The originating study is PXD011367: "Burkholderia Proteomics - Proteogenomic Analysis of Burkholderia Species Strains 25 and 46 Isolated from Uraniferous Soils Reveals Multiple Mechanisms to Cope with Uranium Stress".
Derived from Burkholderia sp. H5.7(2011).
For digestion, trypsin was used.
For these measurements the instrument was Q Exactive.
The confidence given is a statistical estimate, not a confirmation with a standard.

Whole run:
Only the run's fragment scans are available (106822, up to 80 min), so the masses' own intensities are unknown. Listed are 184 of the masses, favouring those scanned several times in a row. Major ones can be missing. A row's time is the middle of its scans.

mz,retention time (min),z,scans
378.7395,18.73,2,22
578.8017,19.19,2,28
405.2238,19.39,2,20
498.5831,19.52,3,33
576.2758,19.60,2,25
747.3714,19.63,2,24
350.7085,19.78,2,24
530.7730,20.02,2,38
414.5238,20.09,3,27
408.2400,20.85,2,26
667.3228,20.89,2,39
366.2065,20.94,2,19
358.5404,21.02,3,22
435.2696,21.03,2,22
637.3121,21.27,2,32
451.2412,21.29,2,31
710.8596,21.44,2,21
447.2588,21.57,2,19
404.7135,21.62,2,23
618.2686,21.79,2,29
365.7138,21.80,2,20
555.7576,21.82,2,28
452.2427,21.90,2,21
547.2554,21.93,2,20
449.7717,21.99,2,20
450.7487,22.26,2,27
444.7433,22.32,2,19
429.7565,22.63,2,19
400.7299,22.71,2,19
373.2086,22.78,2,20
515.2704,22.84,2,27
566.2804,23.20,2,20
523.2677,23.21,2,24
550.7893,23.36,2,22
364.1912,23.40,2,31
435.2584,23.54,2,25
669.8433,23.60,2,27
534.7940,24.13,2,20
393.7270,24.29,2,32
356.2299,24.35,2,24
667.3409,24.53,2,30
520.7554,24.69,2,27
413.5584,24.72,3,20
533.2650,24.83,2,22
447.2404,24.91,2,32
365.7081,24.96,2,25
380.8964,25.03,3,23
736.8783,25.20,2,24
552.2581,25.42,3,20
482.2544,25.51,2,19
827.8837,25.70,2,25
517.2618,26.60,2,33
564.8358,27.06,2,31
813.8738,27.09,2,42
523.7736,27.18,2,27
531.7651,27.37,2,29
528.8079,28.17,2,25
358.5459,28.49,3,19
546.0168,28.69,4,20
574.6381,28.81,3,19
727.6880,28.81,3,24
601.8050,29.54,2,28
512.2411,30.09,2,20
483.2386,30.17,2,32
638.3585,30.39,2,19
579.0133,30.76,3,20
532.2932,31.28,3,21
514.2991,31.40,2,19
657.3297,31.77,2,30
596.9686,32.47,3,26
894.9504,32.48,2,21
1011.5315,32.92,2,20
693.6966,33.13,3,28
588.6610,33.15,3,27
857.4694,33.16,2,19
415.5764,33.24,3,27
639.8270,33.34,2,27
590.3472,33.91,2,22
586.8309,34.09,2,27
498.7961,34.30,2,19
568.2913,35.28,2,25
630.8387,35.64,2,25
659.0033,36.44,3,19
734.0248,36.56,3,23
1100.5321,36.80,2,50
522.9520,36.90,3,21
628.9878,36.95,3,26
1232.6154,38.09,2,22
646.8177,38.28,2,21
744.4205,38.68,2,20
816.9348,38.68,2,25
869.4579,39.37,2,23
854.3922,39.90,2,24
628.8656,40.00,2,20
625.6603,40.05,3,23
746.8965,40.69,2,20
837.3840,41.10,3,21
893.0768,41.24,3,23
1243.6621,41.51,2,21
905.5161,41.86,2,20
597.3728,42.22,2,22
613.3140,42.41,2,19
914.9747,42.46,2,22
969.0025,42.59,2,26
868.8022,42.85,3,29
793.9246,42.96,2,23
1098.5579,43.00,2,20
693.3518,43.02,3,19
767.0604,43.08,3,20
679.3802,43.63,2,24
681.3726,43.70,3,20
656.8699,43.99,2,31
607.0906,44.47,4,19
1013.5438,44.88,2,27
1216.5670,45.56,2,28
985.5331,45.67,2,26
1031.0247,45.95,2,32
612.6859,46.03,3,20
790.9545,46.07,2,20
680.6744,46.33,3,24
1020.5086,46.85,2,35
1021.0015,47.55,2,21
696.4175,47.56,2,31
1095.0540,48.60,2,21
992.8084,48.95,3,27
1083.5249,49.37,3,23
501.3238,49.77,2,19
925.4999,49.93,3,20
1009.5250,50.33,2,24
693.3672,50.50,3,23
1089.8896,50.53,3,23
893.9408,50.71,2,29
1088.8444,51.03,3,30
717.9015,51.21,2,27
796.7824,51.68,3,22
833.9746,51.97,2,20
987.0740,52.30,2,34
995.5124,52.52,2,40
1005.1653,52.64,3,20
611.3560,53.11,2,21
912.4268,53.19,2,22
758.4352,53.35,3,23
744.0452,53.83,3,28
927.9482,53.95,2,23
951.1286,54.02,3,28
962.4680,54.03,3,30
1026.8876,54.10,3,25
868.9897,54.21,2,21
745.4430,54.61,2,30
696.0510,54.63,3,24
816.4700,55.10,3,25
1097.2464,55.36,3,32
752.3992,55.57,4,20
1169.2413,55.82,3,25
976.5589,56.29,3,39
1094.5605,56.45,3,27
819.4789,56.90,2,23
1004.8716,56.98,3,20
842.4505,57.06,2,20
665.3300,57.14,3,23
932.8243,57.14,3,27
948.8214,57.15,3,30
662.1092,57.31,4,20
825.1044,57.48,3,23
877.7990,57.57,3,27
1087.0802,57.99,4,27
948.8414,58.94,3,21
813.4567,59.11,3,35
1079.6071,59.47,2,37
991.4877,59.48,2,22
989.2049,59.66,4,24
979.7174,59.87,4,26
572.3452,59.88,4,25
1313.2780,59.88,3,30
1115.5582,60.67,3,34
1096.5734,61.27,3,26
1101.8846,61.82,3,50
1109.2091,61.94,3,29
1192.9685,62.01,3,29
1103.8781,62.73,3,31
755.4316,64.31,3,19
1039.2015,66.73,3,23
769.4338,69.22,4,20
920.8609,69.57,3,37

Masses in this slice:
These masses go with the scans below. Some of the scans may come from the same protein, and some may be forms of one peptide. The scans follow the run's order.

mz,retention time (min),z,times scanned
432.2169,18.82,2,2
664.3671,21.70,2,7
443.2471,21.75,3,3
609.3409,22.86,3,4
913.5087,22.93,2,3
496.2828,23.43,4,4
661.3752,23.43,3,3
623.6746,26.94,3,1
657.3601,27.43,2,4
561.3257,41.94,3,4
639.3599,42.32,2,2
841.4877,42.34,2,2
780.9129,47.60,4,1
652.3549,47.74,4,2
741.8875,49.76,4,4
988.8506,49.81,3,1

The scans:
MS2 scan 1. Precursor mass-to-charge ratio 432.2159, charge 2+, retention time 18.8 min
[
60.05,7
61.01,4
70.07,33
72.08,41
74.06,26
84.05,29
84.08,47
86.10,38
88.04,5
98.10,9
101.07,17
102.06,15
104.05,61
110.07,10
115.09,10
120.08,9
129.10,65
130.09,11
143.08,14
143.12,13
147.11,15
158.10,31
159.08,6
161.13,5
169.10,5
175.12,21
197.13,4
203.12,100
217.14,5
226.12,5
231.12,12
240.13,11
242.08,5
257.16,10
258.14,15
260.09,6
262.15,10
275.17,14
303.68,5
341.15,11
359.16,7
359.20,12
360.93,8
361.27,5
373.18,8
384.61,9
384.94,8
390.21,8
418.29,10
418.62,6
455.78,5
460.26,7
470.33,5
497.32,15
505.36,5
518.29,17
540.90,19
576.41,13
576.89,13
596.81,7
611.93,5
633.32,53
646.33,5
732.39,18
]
Proposed peptide: MVDGSVQK
Reliability: 90%
Protein: Elongation factor Ts (tsf, A0A0J5WH63, Burkholderia cepacia)
Annotation:
60.05 → imm(S)
72.08 → imm(V)
84.05 → imm(Q-NH3)
84.08 → imm(K-NH3)
88.04 → imm(D)
101.07 → imm(Q)
104.05 → imm(M)
129.10 → y1-H2O
130.09 → y1-NH3
147.11 → y1
203.12 → a2
231.12 → b2
242.08 → internal-DGS-H2O
257.16 → y2-H2O
258.14 → y2-NH3
260.09 → internal-DGS
275.17 → y2
359.16 → internal-VDGS
518.29 → y5
633.32 → y6
732.39 → y7

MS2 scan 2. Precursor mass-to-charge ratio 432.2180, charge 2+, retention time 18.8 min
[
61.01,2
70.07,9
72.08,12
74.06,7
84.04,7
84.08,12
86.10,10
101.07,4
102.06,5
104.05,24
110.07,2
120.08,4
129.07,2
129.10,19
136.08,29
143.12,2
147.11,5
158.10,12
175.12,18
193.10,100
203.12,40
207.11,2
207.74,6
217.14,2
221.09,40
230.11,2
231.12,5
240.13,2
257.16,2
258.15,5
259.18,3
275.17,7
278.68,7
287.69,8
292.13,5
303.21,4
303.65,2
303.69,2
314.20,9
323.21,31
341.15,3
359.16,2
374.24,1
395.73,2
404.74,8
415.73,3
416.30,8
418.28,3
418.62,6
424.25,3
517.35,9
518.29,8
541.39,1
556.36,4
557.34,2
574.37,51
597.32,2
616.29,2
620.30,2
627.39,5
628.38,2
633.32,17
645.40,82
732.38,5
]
The same precursor as scan 1 and at about the same time. The peaks in common include that scan's b2, y1, y2, y5, y6 and y7.
Proposed peptide: MVDGSVQK
Reliability: 99%
Protein: Elongation factor Ts (tsf, A0A0J5WH63, Burkholderia cepacia)
Annotation:
72.08 → imm(V)
84.04 → imm(Q-NH3)
84.08 → imm(K-NH3)
101.07 → imm(Q)
104.05 → imm(M)
129.10 → y1-H2O
147.11 → y1
203.12 → a2
231.12 → b2
257.16 → y2-H2O
258.15 → y2-NH3
275.17 → y2
374.24 → y3
518.29 → y5
616.29 → y6-NH3
633.32 → y6
732.38 → y7

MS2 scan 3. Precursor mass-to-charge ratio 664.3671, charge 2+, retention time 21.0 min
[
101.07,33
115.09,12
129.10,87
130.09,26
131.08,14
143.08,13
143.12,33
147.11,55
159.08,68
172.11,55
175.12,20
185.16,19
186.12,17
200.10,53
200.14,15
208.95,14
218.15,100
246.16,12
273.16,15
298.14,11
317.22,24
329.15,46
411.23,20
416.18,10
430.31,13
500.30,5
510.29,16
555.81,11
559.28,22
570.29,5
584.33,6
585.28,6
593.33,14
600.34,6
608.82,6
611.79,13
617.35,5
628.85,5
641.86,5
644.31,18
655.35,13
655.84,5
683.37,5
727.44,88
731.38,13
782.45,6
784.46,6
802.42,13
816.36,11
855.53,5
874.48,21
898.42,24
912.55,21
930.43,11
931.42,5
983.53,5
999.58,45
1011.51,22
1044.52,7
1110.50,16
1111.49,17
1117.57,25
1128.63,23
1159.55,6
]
Proposed peptide: [Carbamidomethyl]-AAESGKPAEIVAK
Reliability: 70%
Competing matches: AAE[Carbamidomethyl]SGKPAEIVAK 5%
These differ only in where the modification sits.
Protein: Elongation factor Ts (tsf, A0A0J5WH63, Burkholderia cepacia), if the peptide is right
Annotation (best match):
101.07 → a1
129.10 → y1-H2O
130.09 → y1-NH3
147.11 → y1
172.11 → a2
186.12 → internal-GK
200.10 → b2
200.14 → y2-H2O
218.15 → y2
273.16 → internal-SGK
298.14 → internal-PAE
317.22 → y3
329.15 → b3
411.23 → internal-PAEI
416.18 → b4
430.31 → y4
500.30 → y10²⁺
510.29 → internal-PAEIV
555.81 → y11-H2O²⁺
600.34 → y12²⁺
655.35 → p-H2O²⁺
727.44 → y7
855.53 → y8
898.42 → b9
912.55 → y9
999.58 → y10
1011.51 → b10
1128.63 → y11

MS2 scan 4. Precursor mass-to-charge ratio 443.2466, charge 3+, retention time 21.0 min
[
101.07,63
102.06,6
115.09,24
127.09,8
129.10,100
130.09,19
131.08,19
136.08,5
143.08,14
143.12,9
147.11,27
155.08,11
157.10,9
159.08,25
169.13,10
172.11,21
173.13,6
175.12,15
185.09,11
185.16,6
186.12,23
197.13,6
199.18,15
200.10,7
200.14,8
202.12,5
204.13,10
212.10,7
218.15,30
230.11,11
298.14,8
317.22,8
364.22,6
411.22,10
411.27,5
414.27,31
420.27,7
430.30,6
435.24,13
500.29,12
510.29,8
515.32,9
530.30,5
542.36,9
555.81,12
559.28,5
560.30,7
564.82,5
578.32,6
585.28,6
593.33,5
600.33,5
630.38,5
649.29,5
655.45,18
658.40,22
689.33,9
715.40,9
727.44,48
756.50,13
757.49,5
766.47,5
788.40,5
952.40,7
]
Proposed peptide: [Carbamidomethyl]-AAESGKPAEIVAK
Reliability: 45%
Competing matches: AAE[Carbamidomethyl]SGKPAEIVAK 40%
These differ only in where the modification sits.
Protein: Elongation factor Ts (tsf, A0A0J5WH63, Burkholderia cepacia)
Annotation (best match):
101.07 → a1
102.06 → imm(E)
129.10 → y1-H2O
130.09 → y1-NH3
147.11 → y1
172.11 → a2
200.10 → b2
200.14 → y2-H2O
218.15 → y2
298.14 → internal-PAE
317.22 → y3
364.22 → y7²⁺
430.30 → y4
500.29 → y10²⁺
510.29 → internal-PAEIV
555.81 → y11-H2O²⁺
564.82 → y11²⁺
600.33 → y12²⁺
630.38 → y6
727.44 → y7

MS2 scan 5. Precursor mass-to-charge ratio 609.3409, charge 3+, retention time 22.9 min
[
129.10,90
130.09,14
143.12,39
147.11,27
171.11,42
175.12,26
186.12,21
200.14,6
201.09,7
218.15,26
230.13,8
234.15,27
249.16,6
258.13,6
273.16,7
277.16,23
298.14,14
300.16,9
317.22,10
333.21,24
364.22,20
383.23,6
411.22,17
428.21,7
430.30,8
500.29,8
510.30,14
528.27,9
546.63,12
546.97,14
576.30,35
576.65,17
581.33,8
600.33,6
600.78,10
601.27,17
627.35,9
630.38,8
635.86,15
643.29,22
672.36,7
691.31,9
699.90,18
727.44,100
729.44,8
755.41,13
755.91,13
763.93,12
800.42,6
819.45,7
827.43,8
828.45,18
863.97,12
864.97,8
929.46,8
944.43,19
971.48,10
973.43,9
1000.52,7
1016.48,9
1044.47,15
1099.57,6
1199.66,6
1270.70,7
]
Proposed peptide: VAEQKAAESGKPAEIVAK
Reliability: 99%
Protein: Elongation factor Ts (tsf, A0A0J5WH63, Burkholderia cepacia)
Annotation:
129.10 → y1-H2O
130.09 → y1-NH3
143.12 → a2
147.11 → y1
171.11 → b2
186.12 → internal-GK
200.14 → y2-H2O
201.09 → internal-AE
218.15 → y2
273.16 → internal-SGK
298.14 → internal-PAE
300.16 → b3
317.22 → y3
364.22 → y7²⁺
411.22 → internal-PAEI
428.21 → b4
430.30 → y4
500.29 → y10²⁺
510.30 → internal-PAEIV
581.33 → internal-PAEIVA
627.35 → b6
630.38 → y6
635.86 → y13²⁺
699.90 → y14²⁺
727.44 → y7
755.41 → b15²⁺
755.91 → b15²⁺+i
763.93 → y15²⁺
819.45 → y16-H2O²⁺
827.43 → b8
828.45 → y16²⁺
863.97 → y17²⁺
971.48 → b10
1099.57 → b11
1199.66 → y12
1270.70 → y13

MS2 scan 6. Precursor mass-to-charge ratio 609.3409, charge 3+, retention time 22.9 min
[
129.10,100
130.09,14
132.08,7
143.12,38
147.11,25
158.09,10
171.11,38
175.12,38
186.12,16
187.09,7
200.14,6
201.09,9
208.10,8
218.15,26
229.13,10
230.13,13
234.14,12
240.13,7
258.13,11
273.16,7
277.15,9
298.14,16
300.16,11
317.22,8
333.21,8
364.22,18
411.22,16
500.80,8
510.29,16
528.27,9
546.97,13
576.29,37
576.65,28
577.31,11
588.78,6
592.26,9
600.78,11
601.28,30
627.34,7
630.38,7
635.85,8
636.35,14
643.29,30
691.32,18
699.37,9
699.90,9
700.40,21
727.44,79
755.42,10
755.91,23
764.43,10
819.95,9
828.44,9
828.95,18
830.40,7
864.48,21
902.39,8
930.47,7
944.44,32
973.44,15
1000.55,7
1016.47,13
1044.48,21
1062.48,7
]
The same precursor as scan 5 and at about the same time. Recurring here: scan 5's y1, y2, y3, y6, y7, y7²⁺, y13²⁺ and y14²⁺.
Proposed peptide: VAEQKAAESGKPAEIVAK
Reliability: 99%
Protein: Elongation factor Ts (tsf, A0A0J5WH63, Burkholderia cepacia)
Annotation:
129.10 → y1-H2O
130.09 → y1-NH3
143.12 → a2
147.11 → y1
171.11 → b2
200.14 → y2-H2O
218.15 → y2
273.16 → internal-SGK
298.14 → internal-PAE
300.16 → b3
317.22 → y3
364.22 → y7²⁺
411.22 → internal-PAEI
510.29 → internal-PAEIV
627.34 → b6
630.38 → y6
635.85 → y13²⁺
699.90 → y14²⁺
727.44 → y7
755.42 → y15-NH3²⁺
819.95 → y16-NH3²⁺

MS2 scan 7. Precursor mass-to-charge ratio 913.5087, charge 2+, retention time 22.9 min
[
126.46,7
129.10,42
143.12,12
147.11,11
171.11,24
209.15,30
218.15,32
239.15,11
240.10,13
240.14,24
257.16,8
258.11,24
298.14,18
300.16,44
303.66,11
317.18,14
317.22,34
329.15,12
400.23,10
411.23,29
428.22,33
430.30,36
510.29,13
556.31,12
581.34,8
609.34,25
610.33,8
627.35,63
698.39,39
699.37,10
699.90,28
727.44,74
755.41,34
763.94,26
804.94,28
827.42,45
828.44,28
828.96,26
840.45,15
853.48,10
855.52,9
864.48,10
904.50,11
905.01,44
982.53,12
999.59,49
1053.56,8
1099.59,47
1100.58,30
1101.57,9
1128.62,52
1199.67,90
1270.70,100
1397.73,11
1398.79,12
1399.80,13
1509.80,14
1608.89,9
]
The same neutral mass as scan 5, in a different charge state and at about the same time. The peaks in common include scan 5's y3, y4, y7, y12, y13, y14²⁺, y15²⁺ and y16²⁺.
Proposed peptide: VAEQKAAESGKPAEIVAK
Reliability: 99%
Protein: Elongation factor Ts (tsf, A0A0J5WH63, Burkholderia cepacia)
Annotation:
129.10 → y1-H2O
143.12 → a2
147.11 → y1
171.11 → b2
218.15 → y2
240.10 → internal-EQ-H2O
257.16 → internal-QK
258.11 → internal-EQ
298.14 → internal-PAE
300.16 → b3
317.22 → y3
329.15 → internal-AEQ
411.23 → internal-PAEI
428.22 → b4
430.30 → y4
510.29 → internal-PAEIV
556.31 → b5
581.34 → internal-PAEIVA
609.34 → b6-H2O
610.33 → b6-NH3
627.35 → b6
698.39 → b7
699.90 → y14²⁺
727.44 → y7
755.41 → b15²⁺
763.94 → y15²⁺
804.94 → b16²⁺
827.42 → b8
828.44 → y16²⁺
840.45 → b17²⁺
855.52 → y8
904.50 → p-H2O²⁺
905.01 → p-NH3²⁺
999.59 → y10
1099.59 → b11
1128.62 → y11
1199.67 → y12
1270.70 → y13
1398.79 → y14
1399.80 → y14+i
1509.80 → b15

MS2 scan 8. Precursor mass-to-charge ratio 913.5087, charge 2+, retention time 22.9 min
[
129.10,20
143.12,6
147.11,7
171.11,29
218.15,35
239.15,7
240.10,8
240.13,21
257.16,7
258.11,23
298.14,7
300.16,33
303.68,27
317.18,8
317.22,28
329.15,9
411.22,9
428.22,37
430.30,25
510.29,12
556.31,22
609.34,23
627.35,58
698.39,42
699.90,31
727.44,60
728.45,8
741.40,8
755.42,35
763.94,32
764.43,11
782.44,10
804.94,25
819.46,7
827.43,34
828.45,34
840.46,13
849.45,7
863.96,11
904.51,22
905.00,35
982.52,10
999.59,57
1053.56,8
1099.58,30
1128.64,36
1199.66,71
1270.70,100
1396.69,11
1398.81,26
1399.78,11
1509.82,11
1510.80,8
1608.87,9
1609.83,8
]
Same precursor as scan 7 and at about the same time. Recurring here: that scan's y10, y11, y12, y13, y14, y14²⁺, y15²⁺ and y16²⁺.
Proposed peptide: VAEQKAAESGKPAEIVAK
Reliability: 99%
Protein: Elongation factor Ts (tsf, A0A0J5WH63, Burkholderia cepacia)
Annotation:
129.10 → y1-H2O
143.12 → a2
147.11 → y1
171.11 → b2
218.15 → y2
240.10 → internal-EQ-H2O
257.16 → internal-QK
258.11 → internal-EQ
298.14 → internal-PAE
300.16 → b3
317.22 → y3
329.15 → internal-AEQ
411.22 → internal-PAEI
428.22 → b4
430.30 → y4
510.29 → internal-PAEIV
556.31 → b5
609.34 → b6-H2O
627.35 → b6
698.39 → b7
699.90 → y14²⁺
727.44 → y7
755.42 → y15-NH3²⁺
763.94 → y15²⁺
804.94 → b16²⁺
819.46 → y16-H2O²⁺
827.43 → b8
828.45 → y16²⁺
840.46 → b17²⁺
904.51 → p-H2O²⁺
905.00 → p-NH3²⁺
999.59 → y10
1099.58 → b11
1128.64 → y11
1199.66 → y12
1270.70 → y13
1398.81 → y14
1509.82 → y15-NH3
1608.87 → b16

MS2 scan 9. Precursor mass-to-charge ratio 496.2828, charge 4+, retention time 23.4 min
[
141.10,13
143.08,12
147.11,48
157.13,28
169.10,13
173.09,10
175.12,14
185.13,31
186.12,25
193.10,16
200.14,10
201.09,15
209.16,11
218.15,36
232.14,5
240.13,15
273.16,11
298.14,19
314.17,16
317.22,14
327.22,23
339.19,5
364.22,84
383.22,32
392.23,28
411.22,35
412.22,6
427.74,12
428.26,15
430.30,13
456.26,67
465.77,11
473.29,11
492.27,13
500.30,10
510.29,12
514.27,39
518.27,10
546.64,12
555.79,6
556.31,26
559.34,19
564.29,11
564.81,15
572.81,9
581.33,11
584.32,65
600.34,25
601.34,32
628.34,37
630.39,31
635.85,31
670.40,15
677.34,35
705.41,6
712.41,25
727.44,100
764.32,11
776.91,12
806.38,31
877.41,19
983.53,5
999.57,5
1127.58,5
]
Against scan 7, this peptide measures about 156.10 Da heavier. Shared peaks include scan 7's y1, y2, y3, y4 and y7. Shifted by that mass: that scan's b2 to 327.22 (b3 here), b3 to 456.26 (b4 here), b4 to 584.32 (b5 here), b5 to 712.41 (b6 here), b8 to 983.53 (b9 here).
Proposed peptide: RVAEQKAAESGKPAEIVAK
Reliability: 99%
Protein: Elongation factor Ts (tsf, A0A0J5WH63, Burkholderia cepacia)
Annotation:
141.10 → internal-PA-CO
143.08 → internal-AA
147.11 → y1
169.10 → internal-PA
173.09 → internal-AE-CO
186.12 → internal-GK
200.14 → y2-H2O
201.09 → internal-AE
218.15 → y2
273.16 → internal-SGK
298.14 → internal-PAE
314.17 → internal-AEI
317.22 → y3
327.22 → b3
364.22 → y7²⁺
383.22 → b7-H2O²⁺
392.23 → b7²⁺
411.22 → internal-PAEI
427.74 → b8²⁺
428.26 → a4
430.30 → y4
456.26 → b4
492.27 → b9²⁺
500.30 → y10²⁺
510.29 → internal-PAEIV
518.27 → b15³⁺
556.31 → y11-NH3²⁺
559.34 → y5
564.29 → b11²⁺
564.81 → y11²⁺
581.33 → internal-PAEIVA
584.32 → b5
600.34 → y12²⁺
628.34 → b12²⁺
630.39 → y6
635.85 → y13²⁺
712.41 → b6
727.44 → y7
776.91 → b15²⁺
983.53 → b9
1127.58 → b11

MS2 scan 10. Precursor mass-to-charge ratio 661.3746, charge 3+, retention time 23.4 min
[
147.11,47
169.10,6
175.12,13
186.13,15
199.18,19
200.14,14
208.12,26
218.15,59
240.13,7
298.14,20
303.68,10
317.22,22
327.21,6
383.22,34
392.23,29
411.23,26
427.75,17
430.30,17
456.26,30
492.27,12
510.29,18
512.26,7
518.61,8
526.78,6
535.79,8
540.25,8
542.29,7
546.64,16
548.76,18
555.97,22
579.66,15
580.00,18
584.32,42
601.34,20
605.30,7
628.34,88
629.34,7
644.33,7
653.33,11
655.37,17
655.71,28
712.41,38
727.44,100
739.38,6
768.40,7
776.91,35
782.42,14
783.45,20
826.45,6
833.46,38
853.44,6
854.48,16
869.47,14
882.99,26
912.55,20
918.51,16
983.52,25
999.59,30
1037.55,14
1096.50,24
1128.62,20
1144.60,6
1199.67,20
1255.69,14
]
The same neutral mass as scan 9, at another charge and at about the same time. The peaks in common include that scan's b9²⁺, b12²⁺, b15²⁺, y1, y2, y3, y4 and y7.
Proposed peptide: RVAEQKAAESGKPAEIVAK
Reliability: 99%
Protein: Elongation factor Ts (tsf, A0A0J5WH63, Burkholderia cepacia)
Annotation:
147.11 → y1
169.10 → internal-PA
186.13 → internal-GK
200.14 → y2-H2O
218.15 → y2
298.14 → internal-PAE
317.22 → y3
327.21 → b3
383.22 → b7-H2O²⁺
392.23 → b7²⁺
411.23 → internal-PAEI
427.75 → b8²⁺
430.30 → y4
456.26 → b4
492.27 → b9²⁺
510.29 → internal-PAEIV
526.78 → b10-H2O²⁺
535.79 → b10²⁺
584.32 → b5
628.34 → b12²⁺
655.37 → p-H2O³⁺
655.71 → p-H2O³⁺+i
712.41 → b6
727.44 → y7
768.40 → b15-NH3²⁺
776.91 → b15²⁺
783.45 → b7
833.46 → b16²⁺
854.48 → b8
882.99 → b17²⁺
912.55 → y9
918.51 → b18²⁺
983.52 → b9
999.59 → y10
1128.62 → y11
1199.67 → y12
1255.69 → b12

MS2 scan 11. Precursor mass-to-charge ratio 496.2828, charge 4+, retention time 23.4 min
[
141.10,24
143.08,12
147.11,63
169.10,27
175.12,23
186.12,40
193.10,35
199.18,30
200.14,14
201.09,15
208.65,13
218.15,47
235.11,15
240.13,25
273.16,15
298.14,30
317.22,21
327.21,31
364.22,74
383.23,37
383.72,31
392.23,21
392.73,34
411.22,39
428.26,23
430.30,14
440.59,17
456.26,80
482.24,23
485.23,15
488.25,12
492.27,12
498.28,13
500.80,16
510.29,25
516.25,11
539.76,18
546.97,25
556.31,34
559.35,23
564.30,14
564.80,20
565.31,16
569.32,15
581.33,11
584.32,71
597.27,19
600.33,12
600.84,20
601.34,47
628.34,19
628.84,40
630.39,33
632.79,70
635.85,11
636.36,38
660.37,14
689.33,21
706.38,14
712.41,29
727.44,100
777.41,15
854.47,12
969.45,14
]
Same precursor as scan 9 and at about the same time. Recurring here: that scan's y3, y4, y5, y6, y7, y7²⁺, y12²⁺ and y13²⁺.
Proposed peptide: RVAEQKAAESGKPAEIVAK
Reliability: 99%
Protein: Elongation factor Ts (tsf, A0A0J5WH63, Burkholderia cepacia)
Annotation:
141.10 → internal-PA-CO
143.08 → internal-AA
147.11 → y1
169.10 → internal-PA
186.12 → internal-GK
200.14 → y2-H2O
201.09 → internal-AE
218.15 → y2
273.16 → internal-SGK
298.14 → internal-PAE
317.22 → y3
327.21 → b3
364.22 → y7²⁺
383.23 → b7-H2O²⁺
392.23 → b7²⁺
411.22 → internal-PAEI
428.26 → a4
430.30 → y4
456.26 → b4
492.27 → b9²⁺
510.29 → internal-PAEIV
559.35 → y5
564.30 → b11²⁺
564.80 → b11²⁺+i
581.33 → internal-PAEIVA
584.32 → b5
600.33 → y12²⁺
628.34 → b12²⁺
630.39 → y6
635.85 → y13²⁺
712.41 → b6
727.44 → y7

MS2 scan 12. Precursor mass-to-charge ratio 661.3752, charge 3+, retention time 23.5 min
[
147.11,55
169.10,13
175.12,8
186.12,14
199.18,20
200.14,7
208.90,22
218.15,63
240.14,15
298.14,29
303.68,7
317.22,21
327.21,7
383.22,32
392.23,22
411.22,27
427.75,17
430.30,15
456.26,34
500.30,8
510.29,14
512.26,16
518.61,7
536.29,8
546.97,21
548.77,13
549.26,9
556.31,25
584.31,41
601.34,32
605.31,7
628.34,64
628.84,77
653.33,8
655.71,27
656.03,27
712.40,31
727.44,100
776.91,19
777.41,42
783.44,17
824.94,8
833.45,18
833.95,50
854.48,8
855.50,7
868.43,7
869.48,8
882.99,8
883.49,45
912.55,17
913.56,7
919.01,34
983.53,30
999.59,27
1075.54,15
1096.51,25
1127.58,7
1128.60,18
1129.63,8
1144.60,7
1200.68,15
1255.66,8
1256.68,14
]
Same neutral mass as scan 9, at another charge and at about the same time. Shared peaks include scan 9's b12²⁺, b15²⁺, y1, y2, y3, y4, y7 and y10²⁺.
Proposed peptide: RVAEQKAAESGKPAEIVAK
Reliability: 99%
Protein: Elongation factor Ts (tsf, A0A0J5WH63, Burkholderia cepacia)
Annotation:
147.11 → y1
169.10 → internal-PA
186.12 → internal-GK
200.14 → y2-H2O
218.15 → y2
298.14 → internal-PAE
317.22 → y3
327.21 → b3
383.22 → b7-H2O²⁺
392.23 → b7²⁺
411.22 → internal-PAEI
427.75 → b8²⁺
430.30 → y4
456.26 → b4
500.30 → y10²⁺
510.29 → internal-PAEIV
556.31 → y11-NH3²⁺
584.31 → b5
628.34 → b12²⁺
628.84 → b12²⁺+i
655.71 → p-NH3³⁺
712.40 → b6
727.44 → y7
776.91 → b15²⁺
783.44 → b7
824.94 → b16-NH3²⁺
833.45 → b16²⁺
854.48 → b8
882.99 → b17²⁺
912.55 → y9
983.53 → b9
999.59 → y10
1127.58 → b11
1255.66 → b12

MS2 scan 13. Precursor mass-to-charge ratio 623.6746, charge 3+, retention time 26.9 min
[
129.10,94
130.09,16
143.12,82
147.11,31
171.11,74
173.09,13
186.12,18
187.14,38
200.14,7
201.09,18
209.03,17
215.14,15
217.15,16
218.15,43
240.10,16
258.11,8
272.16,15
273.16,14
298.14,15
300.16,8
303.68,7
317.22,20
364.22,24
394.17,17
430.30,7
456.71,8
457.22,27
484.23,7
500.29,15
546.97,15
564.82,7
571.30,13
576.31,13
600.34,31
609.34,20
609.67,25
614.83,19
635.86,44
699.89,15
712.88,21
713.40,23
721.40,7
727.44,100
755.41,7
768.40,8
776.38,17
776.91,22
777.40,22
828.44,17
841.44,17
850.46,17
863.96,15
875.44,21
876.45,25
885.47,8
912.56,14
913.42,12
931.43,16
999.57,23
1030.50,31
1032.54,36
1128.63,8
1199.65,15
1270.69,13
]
Against scan 7, this peptide measures about 43.00 Da heavier. Shared peaks include scan 7's y2, y3, y4, y7, y10, y11, y12 and y13. Moved by the same mass, divided by the ion's charge: that scan's b15²⁺ to 776.91, y14²⁺ to 721.40.
Proposed peptide: VAEQK[Carbamyl]AAESGKPAEIVAK
Reliability: 90%
Protein: Elongation factor Ts (tsf, A0A0J5WH63, Burkholderia cepacia)
Annotation:
129.10 → y1-H2O
130.09 → y1-NH3
143.12 → a2
147.11 → y1
171.11 → b2
173.09 → internal-AE-CO
186.12 → internal-GK
200.14 → y2-H2O
201.09 → internal-AE
218.15 → y2
240.10 → internal-EQ-H2O
258.11 → internal-EQ
272.16 → a3
298.14 → internal-PAE
300.16 → b3
317.22 → y3
364.22 → y7²⁺
430.30 → y4
500.29 → y10²⁺
564.82 → y11²⁺
600.34 → y12²⁺
635.86 → y13²⁺
712.88 → y14-NH3²⁺
721.40 → y14²⁺
727.44 → y7
768.40 → b15-NH3²⁺
776.91 → b15²⁺
841.44 → y16-NH3²⁺
885.47 → y17²⁺
912.56 → y9
999.57 → y10
1128.63 → y11
1199.65 → y12
1270.69 → y13

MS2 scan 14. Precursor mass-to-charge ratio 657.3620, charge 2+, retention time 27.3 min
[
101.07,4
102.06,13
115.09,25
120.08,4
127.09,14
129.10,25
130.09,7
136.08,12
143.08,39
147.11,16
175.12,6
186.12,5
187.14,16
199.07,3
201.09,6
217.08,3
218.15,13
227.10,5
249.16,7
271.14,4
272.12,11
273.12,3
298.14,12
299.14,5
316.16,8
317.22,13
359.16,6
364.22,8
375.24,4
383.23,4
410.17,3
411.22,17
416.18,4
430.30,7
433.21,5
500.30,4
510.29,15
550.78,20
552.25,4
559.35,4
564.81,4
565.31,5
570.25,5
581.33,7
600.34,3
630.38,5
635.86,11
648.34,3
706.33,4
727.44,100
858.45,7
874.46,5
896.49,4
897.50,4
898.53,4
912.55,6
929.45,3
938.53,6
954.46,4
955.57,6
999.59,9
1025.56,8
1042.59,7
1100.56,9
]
Against scan 13, this peptide measures about 555.29 Da lighter. Recurring here: scan 13's y1, y2, y3, y4, y7 and y7²⁺.
Proposed peptide: AAESGK[Carbamyl]PAEIVAK
Reliability: 90%
Protein: Elongation factor Ts (tsf, A0A0J5WH63, Burkholderia cepacia)
Annotation:
102.06 → imm(E)
115.09 → a2
129.10 → y1-H2O
130.09 → y1-NH3
143.08 → b2
147.11 → y1
199.07 → internal-ES-H2O
201.09 → internal-AE
217.08 → internal-ES
218.15 → y2
272.12 → b3
298.14 → internal-PAE
316.16 → internal-SGK[Carbamyl]
317.22 → y3
359.16 → b4
364.22 → y7²⁺
411.22 → internal-PAEI
416.18 → b5
430.30 → y4
510.29 → internal-PAEIV
559.35 → y5
570.25 → b6-NH3
581.33 → internal-PAEIVA
630.38 → y6
727.44 → y7
898.53 → y8
938.53 → y9-NH3
1025.56 → y10-NH3
1042.59 → y10

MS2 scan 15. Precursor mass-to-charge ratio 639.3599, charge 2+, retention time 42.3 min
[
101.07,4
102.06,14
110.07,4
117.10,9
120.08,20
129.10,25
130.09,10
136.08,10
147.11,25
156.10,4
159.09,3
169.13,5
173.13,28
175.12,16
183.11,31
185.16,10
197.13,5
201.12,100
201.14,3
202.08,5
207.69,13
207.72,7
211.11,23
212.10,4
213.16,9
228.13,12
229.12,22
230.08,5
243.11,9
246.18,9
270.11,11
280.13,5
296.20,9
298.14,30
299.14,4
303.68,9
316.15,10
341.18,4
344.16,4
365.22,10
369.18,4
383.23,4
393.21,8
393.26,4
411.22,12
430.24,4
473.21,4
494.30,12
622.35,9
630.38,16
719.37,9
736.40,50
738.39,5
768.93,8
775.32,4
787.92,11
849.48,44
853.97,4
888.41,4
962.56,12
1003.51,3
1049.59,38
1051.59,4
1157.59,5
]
Proposed peptide: EVSLLNQTFVK
Reliability: 99%
Protein: Elongation factor Ts (tsf, A0A0J5WH63, Burkholderia cepacia)
Annotation:
101.07 → imm(Q)
102.06 → a1
120.08 → imm(F)
129.10 → y1-H2O
130.09 → y1-NH3
147.11 → y1
201.12 → a2
211.11 → b2-H2O
228.13 → internal-LN
229.12 → b2
243.11 → internal-NQ
246.18 → y2
298.14 → b3-H2O
316.15 → b3
344.16 → internal-NQT
393.26 → y3
411.22 → b4-H2O
494.30 → y4
622.35 → y5
719.37 → y6-NH3
736.40 → y6
849.48 → y7
962.56 → y8
1049.59 → y9

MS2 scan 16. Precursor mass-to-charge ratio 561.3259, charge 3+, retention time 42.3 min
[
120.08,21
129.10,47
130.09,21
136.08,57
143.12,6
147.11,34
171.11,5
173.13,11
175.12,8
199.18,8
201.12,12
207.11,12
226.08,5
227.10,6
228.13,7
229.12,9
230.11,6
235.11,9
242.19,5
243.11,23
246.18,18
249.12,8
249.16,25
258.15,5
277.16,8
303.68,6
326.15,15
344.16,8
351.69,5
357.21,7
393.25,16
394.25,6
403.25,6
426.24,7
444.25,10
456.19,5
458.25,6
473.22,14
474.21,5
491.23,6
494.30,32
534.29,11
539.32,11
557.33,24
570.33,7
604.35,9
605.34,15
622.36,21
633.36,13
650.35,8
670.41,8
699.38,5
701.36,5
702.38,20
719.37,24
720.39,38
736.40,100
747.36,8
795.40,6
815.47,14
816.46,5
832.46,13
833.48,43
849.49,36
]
Compared with scan 15, the neutral mass is about 404.25 Da heavier. Shared peaks include that scan's y1, y2, y3, y4, y5, y6 and y7. Shifted by that mass: that scan's b2 to 633.36 (b5 here), b3 to 720.39 (b6 here).
Proposed peptide: YLKEVSLLNQTFVK
Reliability: 99%
Protein: Elongation factor Ts (tsf, A0A0J5WH63, Burkholderia cepacia)
Annotation:
120.08 → imm(F)
129.10 → y1-H2O
130.09 → y1-NH3
136.08 → imm(Y)
147.11 → y1
173.13 → internal-SL-CO
201.12 → internal-SL
228.13 → internal-LN
229.12 → internal-EV
230.11 → internal-QT
242.19 → internal-LK
243.11 → internal-NQ
246.18 → y2
249.12 → internal-TF
249.16 → a2
258.15 → internal-KE
277.16 → b2
326.15 → internal-NQT-H2O
344.16 → internal-NQT
357.21 → internal-KEV
393.25 → y3
444.25 → internal-KEVS
491.23 → internal-NQTF
494.30 → y4
534.29 → b4
604.35 → y5-H2O
622.36 → y5
633.36 → b5
702.38 → b6-H2O
719.37 → y6-NH3
720.39 → b6
736.40 → y6
815.47 → b7-H2O
816.46 → b7-NH3
832.46 → y7-NH3
833.48 → b7
849.49 → y7

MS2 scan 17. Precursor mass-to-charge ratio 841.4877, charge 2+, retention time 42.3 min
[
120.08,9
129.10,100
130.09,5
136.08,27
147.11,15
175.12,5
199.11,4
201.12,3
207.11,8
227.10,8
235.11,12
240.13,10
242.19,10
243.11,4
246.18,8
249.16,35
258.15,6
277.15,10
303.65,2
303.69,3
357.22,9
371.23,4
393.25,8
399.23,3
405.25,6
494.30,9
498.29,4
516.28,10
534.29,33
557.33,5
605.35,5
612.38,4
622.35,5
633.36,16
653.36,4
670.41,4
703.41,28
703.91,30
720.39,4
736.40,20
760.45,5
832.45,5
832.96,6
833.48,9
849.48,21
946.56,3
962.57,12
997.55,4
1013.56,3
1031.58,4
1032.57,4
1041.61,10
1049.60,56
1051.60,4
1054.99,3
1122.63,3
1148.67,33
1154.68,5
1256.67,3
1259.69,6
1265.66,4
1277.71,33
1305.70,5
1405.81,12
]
Same neutral mass as scan 16, at another charge and at about the same time. The peaks in common include that scan's b7, y1, y2, y3, y4, y5, y6 and y7.
Proposed peptide: YLKEVSLLNQTFVK
Reliability: 90%
Protein: Elongation factor Ts (tsf, A0A0J5WH63, Burkholderia cepacia)
Annotation:
120.08 → imm(F)
129.10 → y1-H2O
130.09 → y1-NH3
136.08 → imm(Y)
147.11 → y1
201.12 → internal-SL
240.13 → internal-KE-H2O
242.19 → internal-LK
243.11 → internal-NQ
246.18 → y2
249.16 → a2
258.15 → internal-KE
277.15 → b2
357.22 → internal-KEV
371.23 → internal-LKE
393.25 → y3
405.25 → b3
494.30 → y4
516.28 → b4-H2O
534.29 → b4
622.35 → y5
633.36 → b5
703.41 → y12²⁺
703.91 → y12²⁺+i
720.39 → b6
736.40 → y6
832.45 → y7-NH3
832.96 → p-NH3²⁺
833.48 → b7
849.48 → y7
946.56 → b8
962.57 → y8
1031.58 → y9-H2O
1032.57 → y9-NH3
1049.60 → y9
1148.67 → y10
1259.69 → y11-H2O
1277.71 → y11
1405.81 → y12

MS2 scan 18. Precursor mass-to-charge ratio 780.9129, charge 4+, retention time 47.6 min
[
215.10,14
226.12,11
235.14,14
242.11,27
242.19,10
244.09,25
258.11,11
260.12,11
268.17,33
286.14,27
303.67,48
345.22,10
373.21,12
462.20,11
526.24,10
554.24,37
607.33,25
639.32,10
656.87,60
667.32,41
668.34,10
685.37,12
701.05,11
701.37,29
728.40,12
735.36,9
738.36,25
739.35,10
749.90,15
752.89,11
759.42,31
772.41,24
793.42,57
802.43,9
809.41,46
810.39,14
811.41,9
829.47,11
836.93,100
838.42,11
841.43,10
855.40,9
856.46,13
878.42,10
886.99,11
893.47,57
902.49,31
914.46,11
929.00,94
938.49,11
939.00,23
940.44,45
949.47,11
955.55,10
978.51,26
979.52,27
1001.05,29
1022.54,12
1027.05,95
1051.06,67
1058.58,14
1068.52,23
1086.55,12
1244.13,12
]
Proposed peptide: DVAMHIAAMKPVALSSADVPAELIETERR
Reliability: 99%
Protein: Elongation factor Ts (tsf, A0A0J5WH63, Burkholderia cepacia)
Annotation:
215.10 → b2
268.17 → internal-PVA
286.14 → b3
554.24 → b5
607.33 → y10²⁺
656.87 → y11²⁺
667.32 → b6
668.34 → b13²⁺
738.36 → b7
749.90 → y13²⁺
793.42 → y14²⁺
809.41 → b8
836.93 → y15²⁺
838.42 → b17-H2O²⁺
856.46 → y24³⁺
893.47 → y16²⁺
929.00 → y17²⁺
940.44 → b9
978.51 → y18²⁺
1027.05 → y19²⁺
1068.52 → b10

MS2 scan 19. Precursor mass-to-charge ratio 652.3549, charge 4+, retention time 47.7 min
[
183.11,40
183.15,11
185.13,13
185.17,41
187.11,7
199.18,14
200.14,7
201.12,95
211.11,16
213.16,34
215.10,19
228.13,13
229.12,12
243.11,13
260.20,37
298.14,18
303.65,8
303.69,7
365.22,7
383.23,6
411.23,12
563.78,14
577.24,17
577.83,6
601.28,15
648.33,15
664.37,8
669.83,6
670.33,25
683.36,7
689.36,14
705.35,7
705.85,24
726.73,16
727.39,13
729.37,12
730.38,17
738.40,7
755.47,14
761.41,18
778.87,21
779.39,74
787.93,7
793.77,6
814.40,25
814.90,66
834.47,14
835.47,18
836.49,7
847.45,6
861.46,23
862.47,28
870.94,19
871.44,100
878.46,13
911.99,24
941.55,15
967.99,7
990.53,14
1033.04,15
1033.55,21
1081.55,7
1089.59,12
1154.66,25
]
Proposed peptide: EVSLLNQTFVKNDKQTIEQMLK
Reliability: 99%
Protein: Elongation factor Ts (tsf, A0A0J5WH63, Burkholderia cepacia)
Annotation:
201.12 → a2
211.11 → b2-H2O
229.12 → b2
260.20 → y2
298.14 → b3-H2O
411.23 → b4-H2O
648.33 → y5
726.73 → y18³⁺
738.40 → y12²⁺
787.93 → y13²⁺
861.46 → y14²⁺
862.47 → y7
911.99 → y15²⁺
990.53 → y8
1033.04 → y17²⁺
1033.55 → y17²⁺+i
1089.59 → y18²⁺

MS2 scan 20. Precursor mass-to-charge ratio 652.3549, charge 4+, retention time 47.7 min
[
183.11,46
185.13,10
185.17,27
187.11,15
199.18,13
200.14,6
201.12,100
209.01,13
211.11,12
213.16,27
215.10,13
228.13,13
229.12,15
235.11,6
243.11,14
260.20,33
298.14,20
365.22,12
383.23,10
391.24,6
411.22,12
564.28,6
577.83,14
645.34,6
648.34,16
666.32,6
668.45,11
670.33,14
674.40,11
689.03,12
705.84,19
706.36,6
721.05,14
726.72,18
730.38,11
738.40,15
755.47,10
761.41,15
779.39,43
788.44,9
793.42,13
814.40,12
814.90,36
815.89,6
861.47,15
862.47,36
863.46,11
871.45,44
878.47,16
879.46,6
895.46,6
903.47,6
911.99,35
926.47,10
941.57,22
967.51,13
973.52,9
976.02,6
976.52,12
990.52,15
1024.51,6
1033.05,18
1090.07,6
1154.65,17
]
The same precursor as scan 19 and at about the same time. The peaks in common include that scan's y5, y7, y8, y12²⁺, y14²⁺, y15²⁺, y17²⁺ and y18³⁺.
Proposed peptide: EVSLLNQTFVKNDKQTIEQMLK
Reliability: 99%
Protein: Elongation factor Ts (tsf, A0A0J5WH63, Burkholderia cepacia)
Annotation:
187.11 → internal-VS
200.14 → internal-LN-CO
201.12 → a2
211.11 → b2-H2O
228.13 → internal-LN
229.12 → b2
243.11 → internal-NQ
260.20 → y2
298.14 → b3-H2O
391.24 → y3
411.22 → b4-H2O
648.34 → y5
689.03 → y17³⁺
726.72 → y18³⁺
738.40 → y12²⁺
761.41 → y6
793.42 → y20³⁺
861.47 → y14²⁺
862.47 → y7
903.47 → y15-NH3²⁺
911.99 → y15²⁺
967.51 → y16-NH3²⁺
973.52 → y8-NH3
976.02 → y16²⁺
976.52 → y16²⁺+i
990.52 → y8
1024.51 → y17-NH3²⁺
1033.05 → y17²⁺

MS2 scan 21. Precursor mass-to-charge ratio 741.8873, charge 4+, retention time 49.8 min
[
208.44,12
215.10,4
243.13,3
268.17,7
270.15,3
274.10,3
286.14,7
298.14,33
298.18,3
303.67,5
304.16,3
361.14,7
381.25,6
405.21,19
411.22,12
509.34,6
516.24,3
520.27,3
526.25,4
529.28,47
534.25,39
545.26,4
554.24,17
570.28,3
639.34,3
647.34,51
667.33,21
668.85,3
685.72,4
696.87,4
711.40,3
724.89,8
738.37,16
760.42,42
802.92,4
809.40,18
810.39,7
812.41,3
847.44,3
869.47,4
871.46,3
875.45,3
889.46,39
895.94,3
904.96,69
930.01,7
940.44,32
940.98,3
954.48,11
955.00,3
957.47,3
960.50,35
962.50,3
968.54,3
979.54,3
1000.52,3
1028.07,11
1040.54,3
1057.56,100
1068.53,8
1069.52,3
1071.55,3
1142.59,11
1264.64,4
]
Relative to scan 18, this peptide measures about 156.10 Da lighter. Shared peaks include scan 18's b2, b3, b5, b6, b7, b8, b9 and b10. Shifted by that mass, divided by the ion's charge: that scan's y10²⁺ to 529.28 (y9²⁺ here).
Proposed peptide: DVAMHIAAMKPVALSSADVPAELIETER
Reliability: 99%
Protein: Elongation factor Ts (tsf, A0A0J5WH63, Burkholderia cepacia)
Annotation:
215.10 → b2
243.13 → internal-EL
268.17 → internal-PVA
274.10 → internal-SAD
286.14 → b3
298.14 → internal-PAE
304.16 → y2
361.14 → internal-SSAD
381.25 → internal-PVAL
405.21 → y3
411.22 → internal-PAEL
516.24 → y4-H2O
520.27 → y9-H2O²⁺
526.25 → a5
529.28 → y9²⁺
534.25 → y4
554.24 → b5
647.34 → y5
667.33 → b6
724.89 → b14²⁺
738.37 → b7
760.42 → y6
802.92 → b16-H2O²⁺
809.40 → b8
847.44 → b17²⁺
871.46 → y7-H2O
889.46 → y7
904.96 → b18²⁺
940.44 → b9
954.48 → b19²⁺
960.50 → y8
1040.54 → a10
1057.56 → y9
1068.53 → b10

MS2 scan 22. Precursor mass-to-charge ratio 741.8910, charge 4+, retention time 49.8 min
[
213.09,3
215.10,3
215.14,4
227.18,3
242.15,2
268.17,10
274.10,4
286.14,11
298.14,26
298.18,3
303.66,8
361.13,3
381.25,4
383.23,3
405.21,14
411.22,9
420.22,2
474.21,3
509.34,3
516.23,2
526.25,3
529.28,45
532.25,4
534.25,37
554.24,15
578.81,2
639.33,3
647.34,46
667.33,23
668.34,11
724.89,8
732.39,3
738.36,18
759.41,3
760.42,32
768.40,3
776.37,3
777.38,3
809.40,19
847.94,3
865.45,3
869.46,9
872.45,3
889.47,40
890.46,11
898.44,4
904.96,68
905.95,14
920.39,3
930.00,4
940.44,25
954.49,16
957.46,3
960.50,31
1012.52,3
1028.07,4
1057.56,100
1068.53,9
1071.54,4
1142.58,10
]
Same precursor as scan 21 and at about the same time. Shared peaks include that scan's y3, y4, y5, y6, y7, y8, y9 and y9²⁺.
Proposed peptide: DVAMHIAAMKPVALSSADVPAELIETER
Reliability: 99%
Protein: Elongation factor Ts (tsf, A0A0J5WH63, Burkholderia cepacia)
Annotation:
215.10 → b2
227.18 → internal-LI
268.17 → internal-PVA
274.10 → internal-SAD
286.14 → b3
298.14 → internal-PAE
361.13 → internal-SSAD
381.25 → internal-PVAL
405.21 → y3
411.22 → internal-PAEL
526.25 → a5
529.28 → y9²⁺
534.25 → y4
554.24 → b5
578.81 → y10²⁺
639.33 → a6
647.34 → y5
667.33 → b6
724.89 → b14²⁺
738.36 → b7
759.41 → b15-H2O²⁺
760.42 → y6
768.40 → b15²⁺
809.40 → b8
872.45 → y7-NH3
889.47 → y7
904.96 → b18²⁺
940.44 → b9
954.49 → b19²⁺
960.50 → y8
1057.56 → y9
1068.53 → b10

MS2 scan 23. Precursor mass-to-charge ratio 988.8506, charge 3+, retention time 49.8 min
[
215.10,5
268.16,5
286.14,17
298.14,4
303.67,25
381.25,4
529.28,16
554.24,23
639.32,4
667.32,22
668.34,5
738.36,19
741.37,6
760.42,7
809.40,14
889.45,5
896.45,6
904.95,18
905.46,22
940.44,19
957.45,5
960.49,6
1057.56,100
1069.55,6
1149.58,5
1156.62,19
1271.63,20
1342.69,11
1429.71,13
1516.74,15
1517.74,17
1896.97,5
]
Same neutral mass as scan 22, in a different charge state and at about the same time. The peaks in common include that scan's b8, b9, b18²⁺, y6, y7, y8, y9 and y9²⁺.
Proposed peptide: DVAMHIAAMKPVALSSADVPAELIETER
Reliability: 99%
Protein: Elongation factor Ts (tsf, A0A0J5WH63, Burkholderia cepacia)
Annotation:
215.10 → b2
268.16 → internal-PVA
286.14 → b3
529.28 → y9²⁺
554.24 → b5
639.32 → a6
667.32 → b6
668.34 → b13²⁺
738.36 → b7
760.42 → y6
809.40 → b8
889.45 → y7
896.45 → b18-NH3²⁺
904.95 → b18²⁺
905.46 → b18²⁺+i
940.44 → b9
960.49 → y8
1057.56 → y9
1069.55 → y20-H2O²⁺
1149.58 → y22²⁺
1156.62 → y10
1271.63 → y11
1342.69 → y12
1429.71 → y13
1516.74 → y14
1517.74 → y14+i
1896.97 → y18

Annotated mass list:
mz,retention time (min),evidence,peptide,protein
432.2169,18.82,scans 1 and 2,MVDGSVQK,tsf
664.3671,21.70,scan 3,[Carbamidomethyl]-AAESGKPAEIVAK (uncertain),"tsf, if the peptide is right"
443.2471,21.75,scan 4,[Carbamidomethyl]-AAESGKPAEIVAK (site uncertain),tsf
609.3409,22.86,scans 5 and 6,VAEQKAAESGKPAEIVAK,tsf
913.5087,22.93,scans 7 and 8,VAEQKAAESGKPAEIVAK,tsf
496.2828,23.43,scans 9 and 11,RVAEQKAAESGKPAEIVAK,tsf
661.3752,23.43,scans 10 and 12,RVAEQKAAESGKPAEIVAK,tsf
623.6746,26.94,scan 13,VAEQK[Carbamyl]AAESGKPAEIVAK,tsf
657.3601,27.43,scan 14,AAESGK[Carbamyl]PAEIVAK,tsf
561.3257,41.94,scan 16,YLKEVSLLNQTFVK,tsf
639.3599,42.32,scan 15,EVSLLNQTFVK,tsf
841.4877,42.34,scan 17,YLKEVSLLNQTFVK,tsf
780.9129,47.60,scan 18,DVAMHIAAMKPVALSSADVPAELIETERR,tsf
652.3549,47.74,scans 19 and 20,EVSLLNQTFVKNDKQTIEQMLK,tsf
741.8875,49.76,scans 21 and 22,DVAMHIAAMKPVALSSADVPAELIETER,tsf
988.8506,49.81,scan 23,DVAMHIAAMKPVALSSADVPAELIETER,tsf

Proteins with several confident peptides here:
- Scans 1, 2, 4, 5, 6, 7, 8, 9, 10, 11, 12, 13, 14, 15, 16, 17, 18, 19, 20, 21, 22 and 23: 9 peptides of Elongation factor Ts (tsf, A0A0J5WH63, Burkholderia cepacia). These scans cover residues 175-254 of its 293 residues. Scan 3 may belong here too.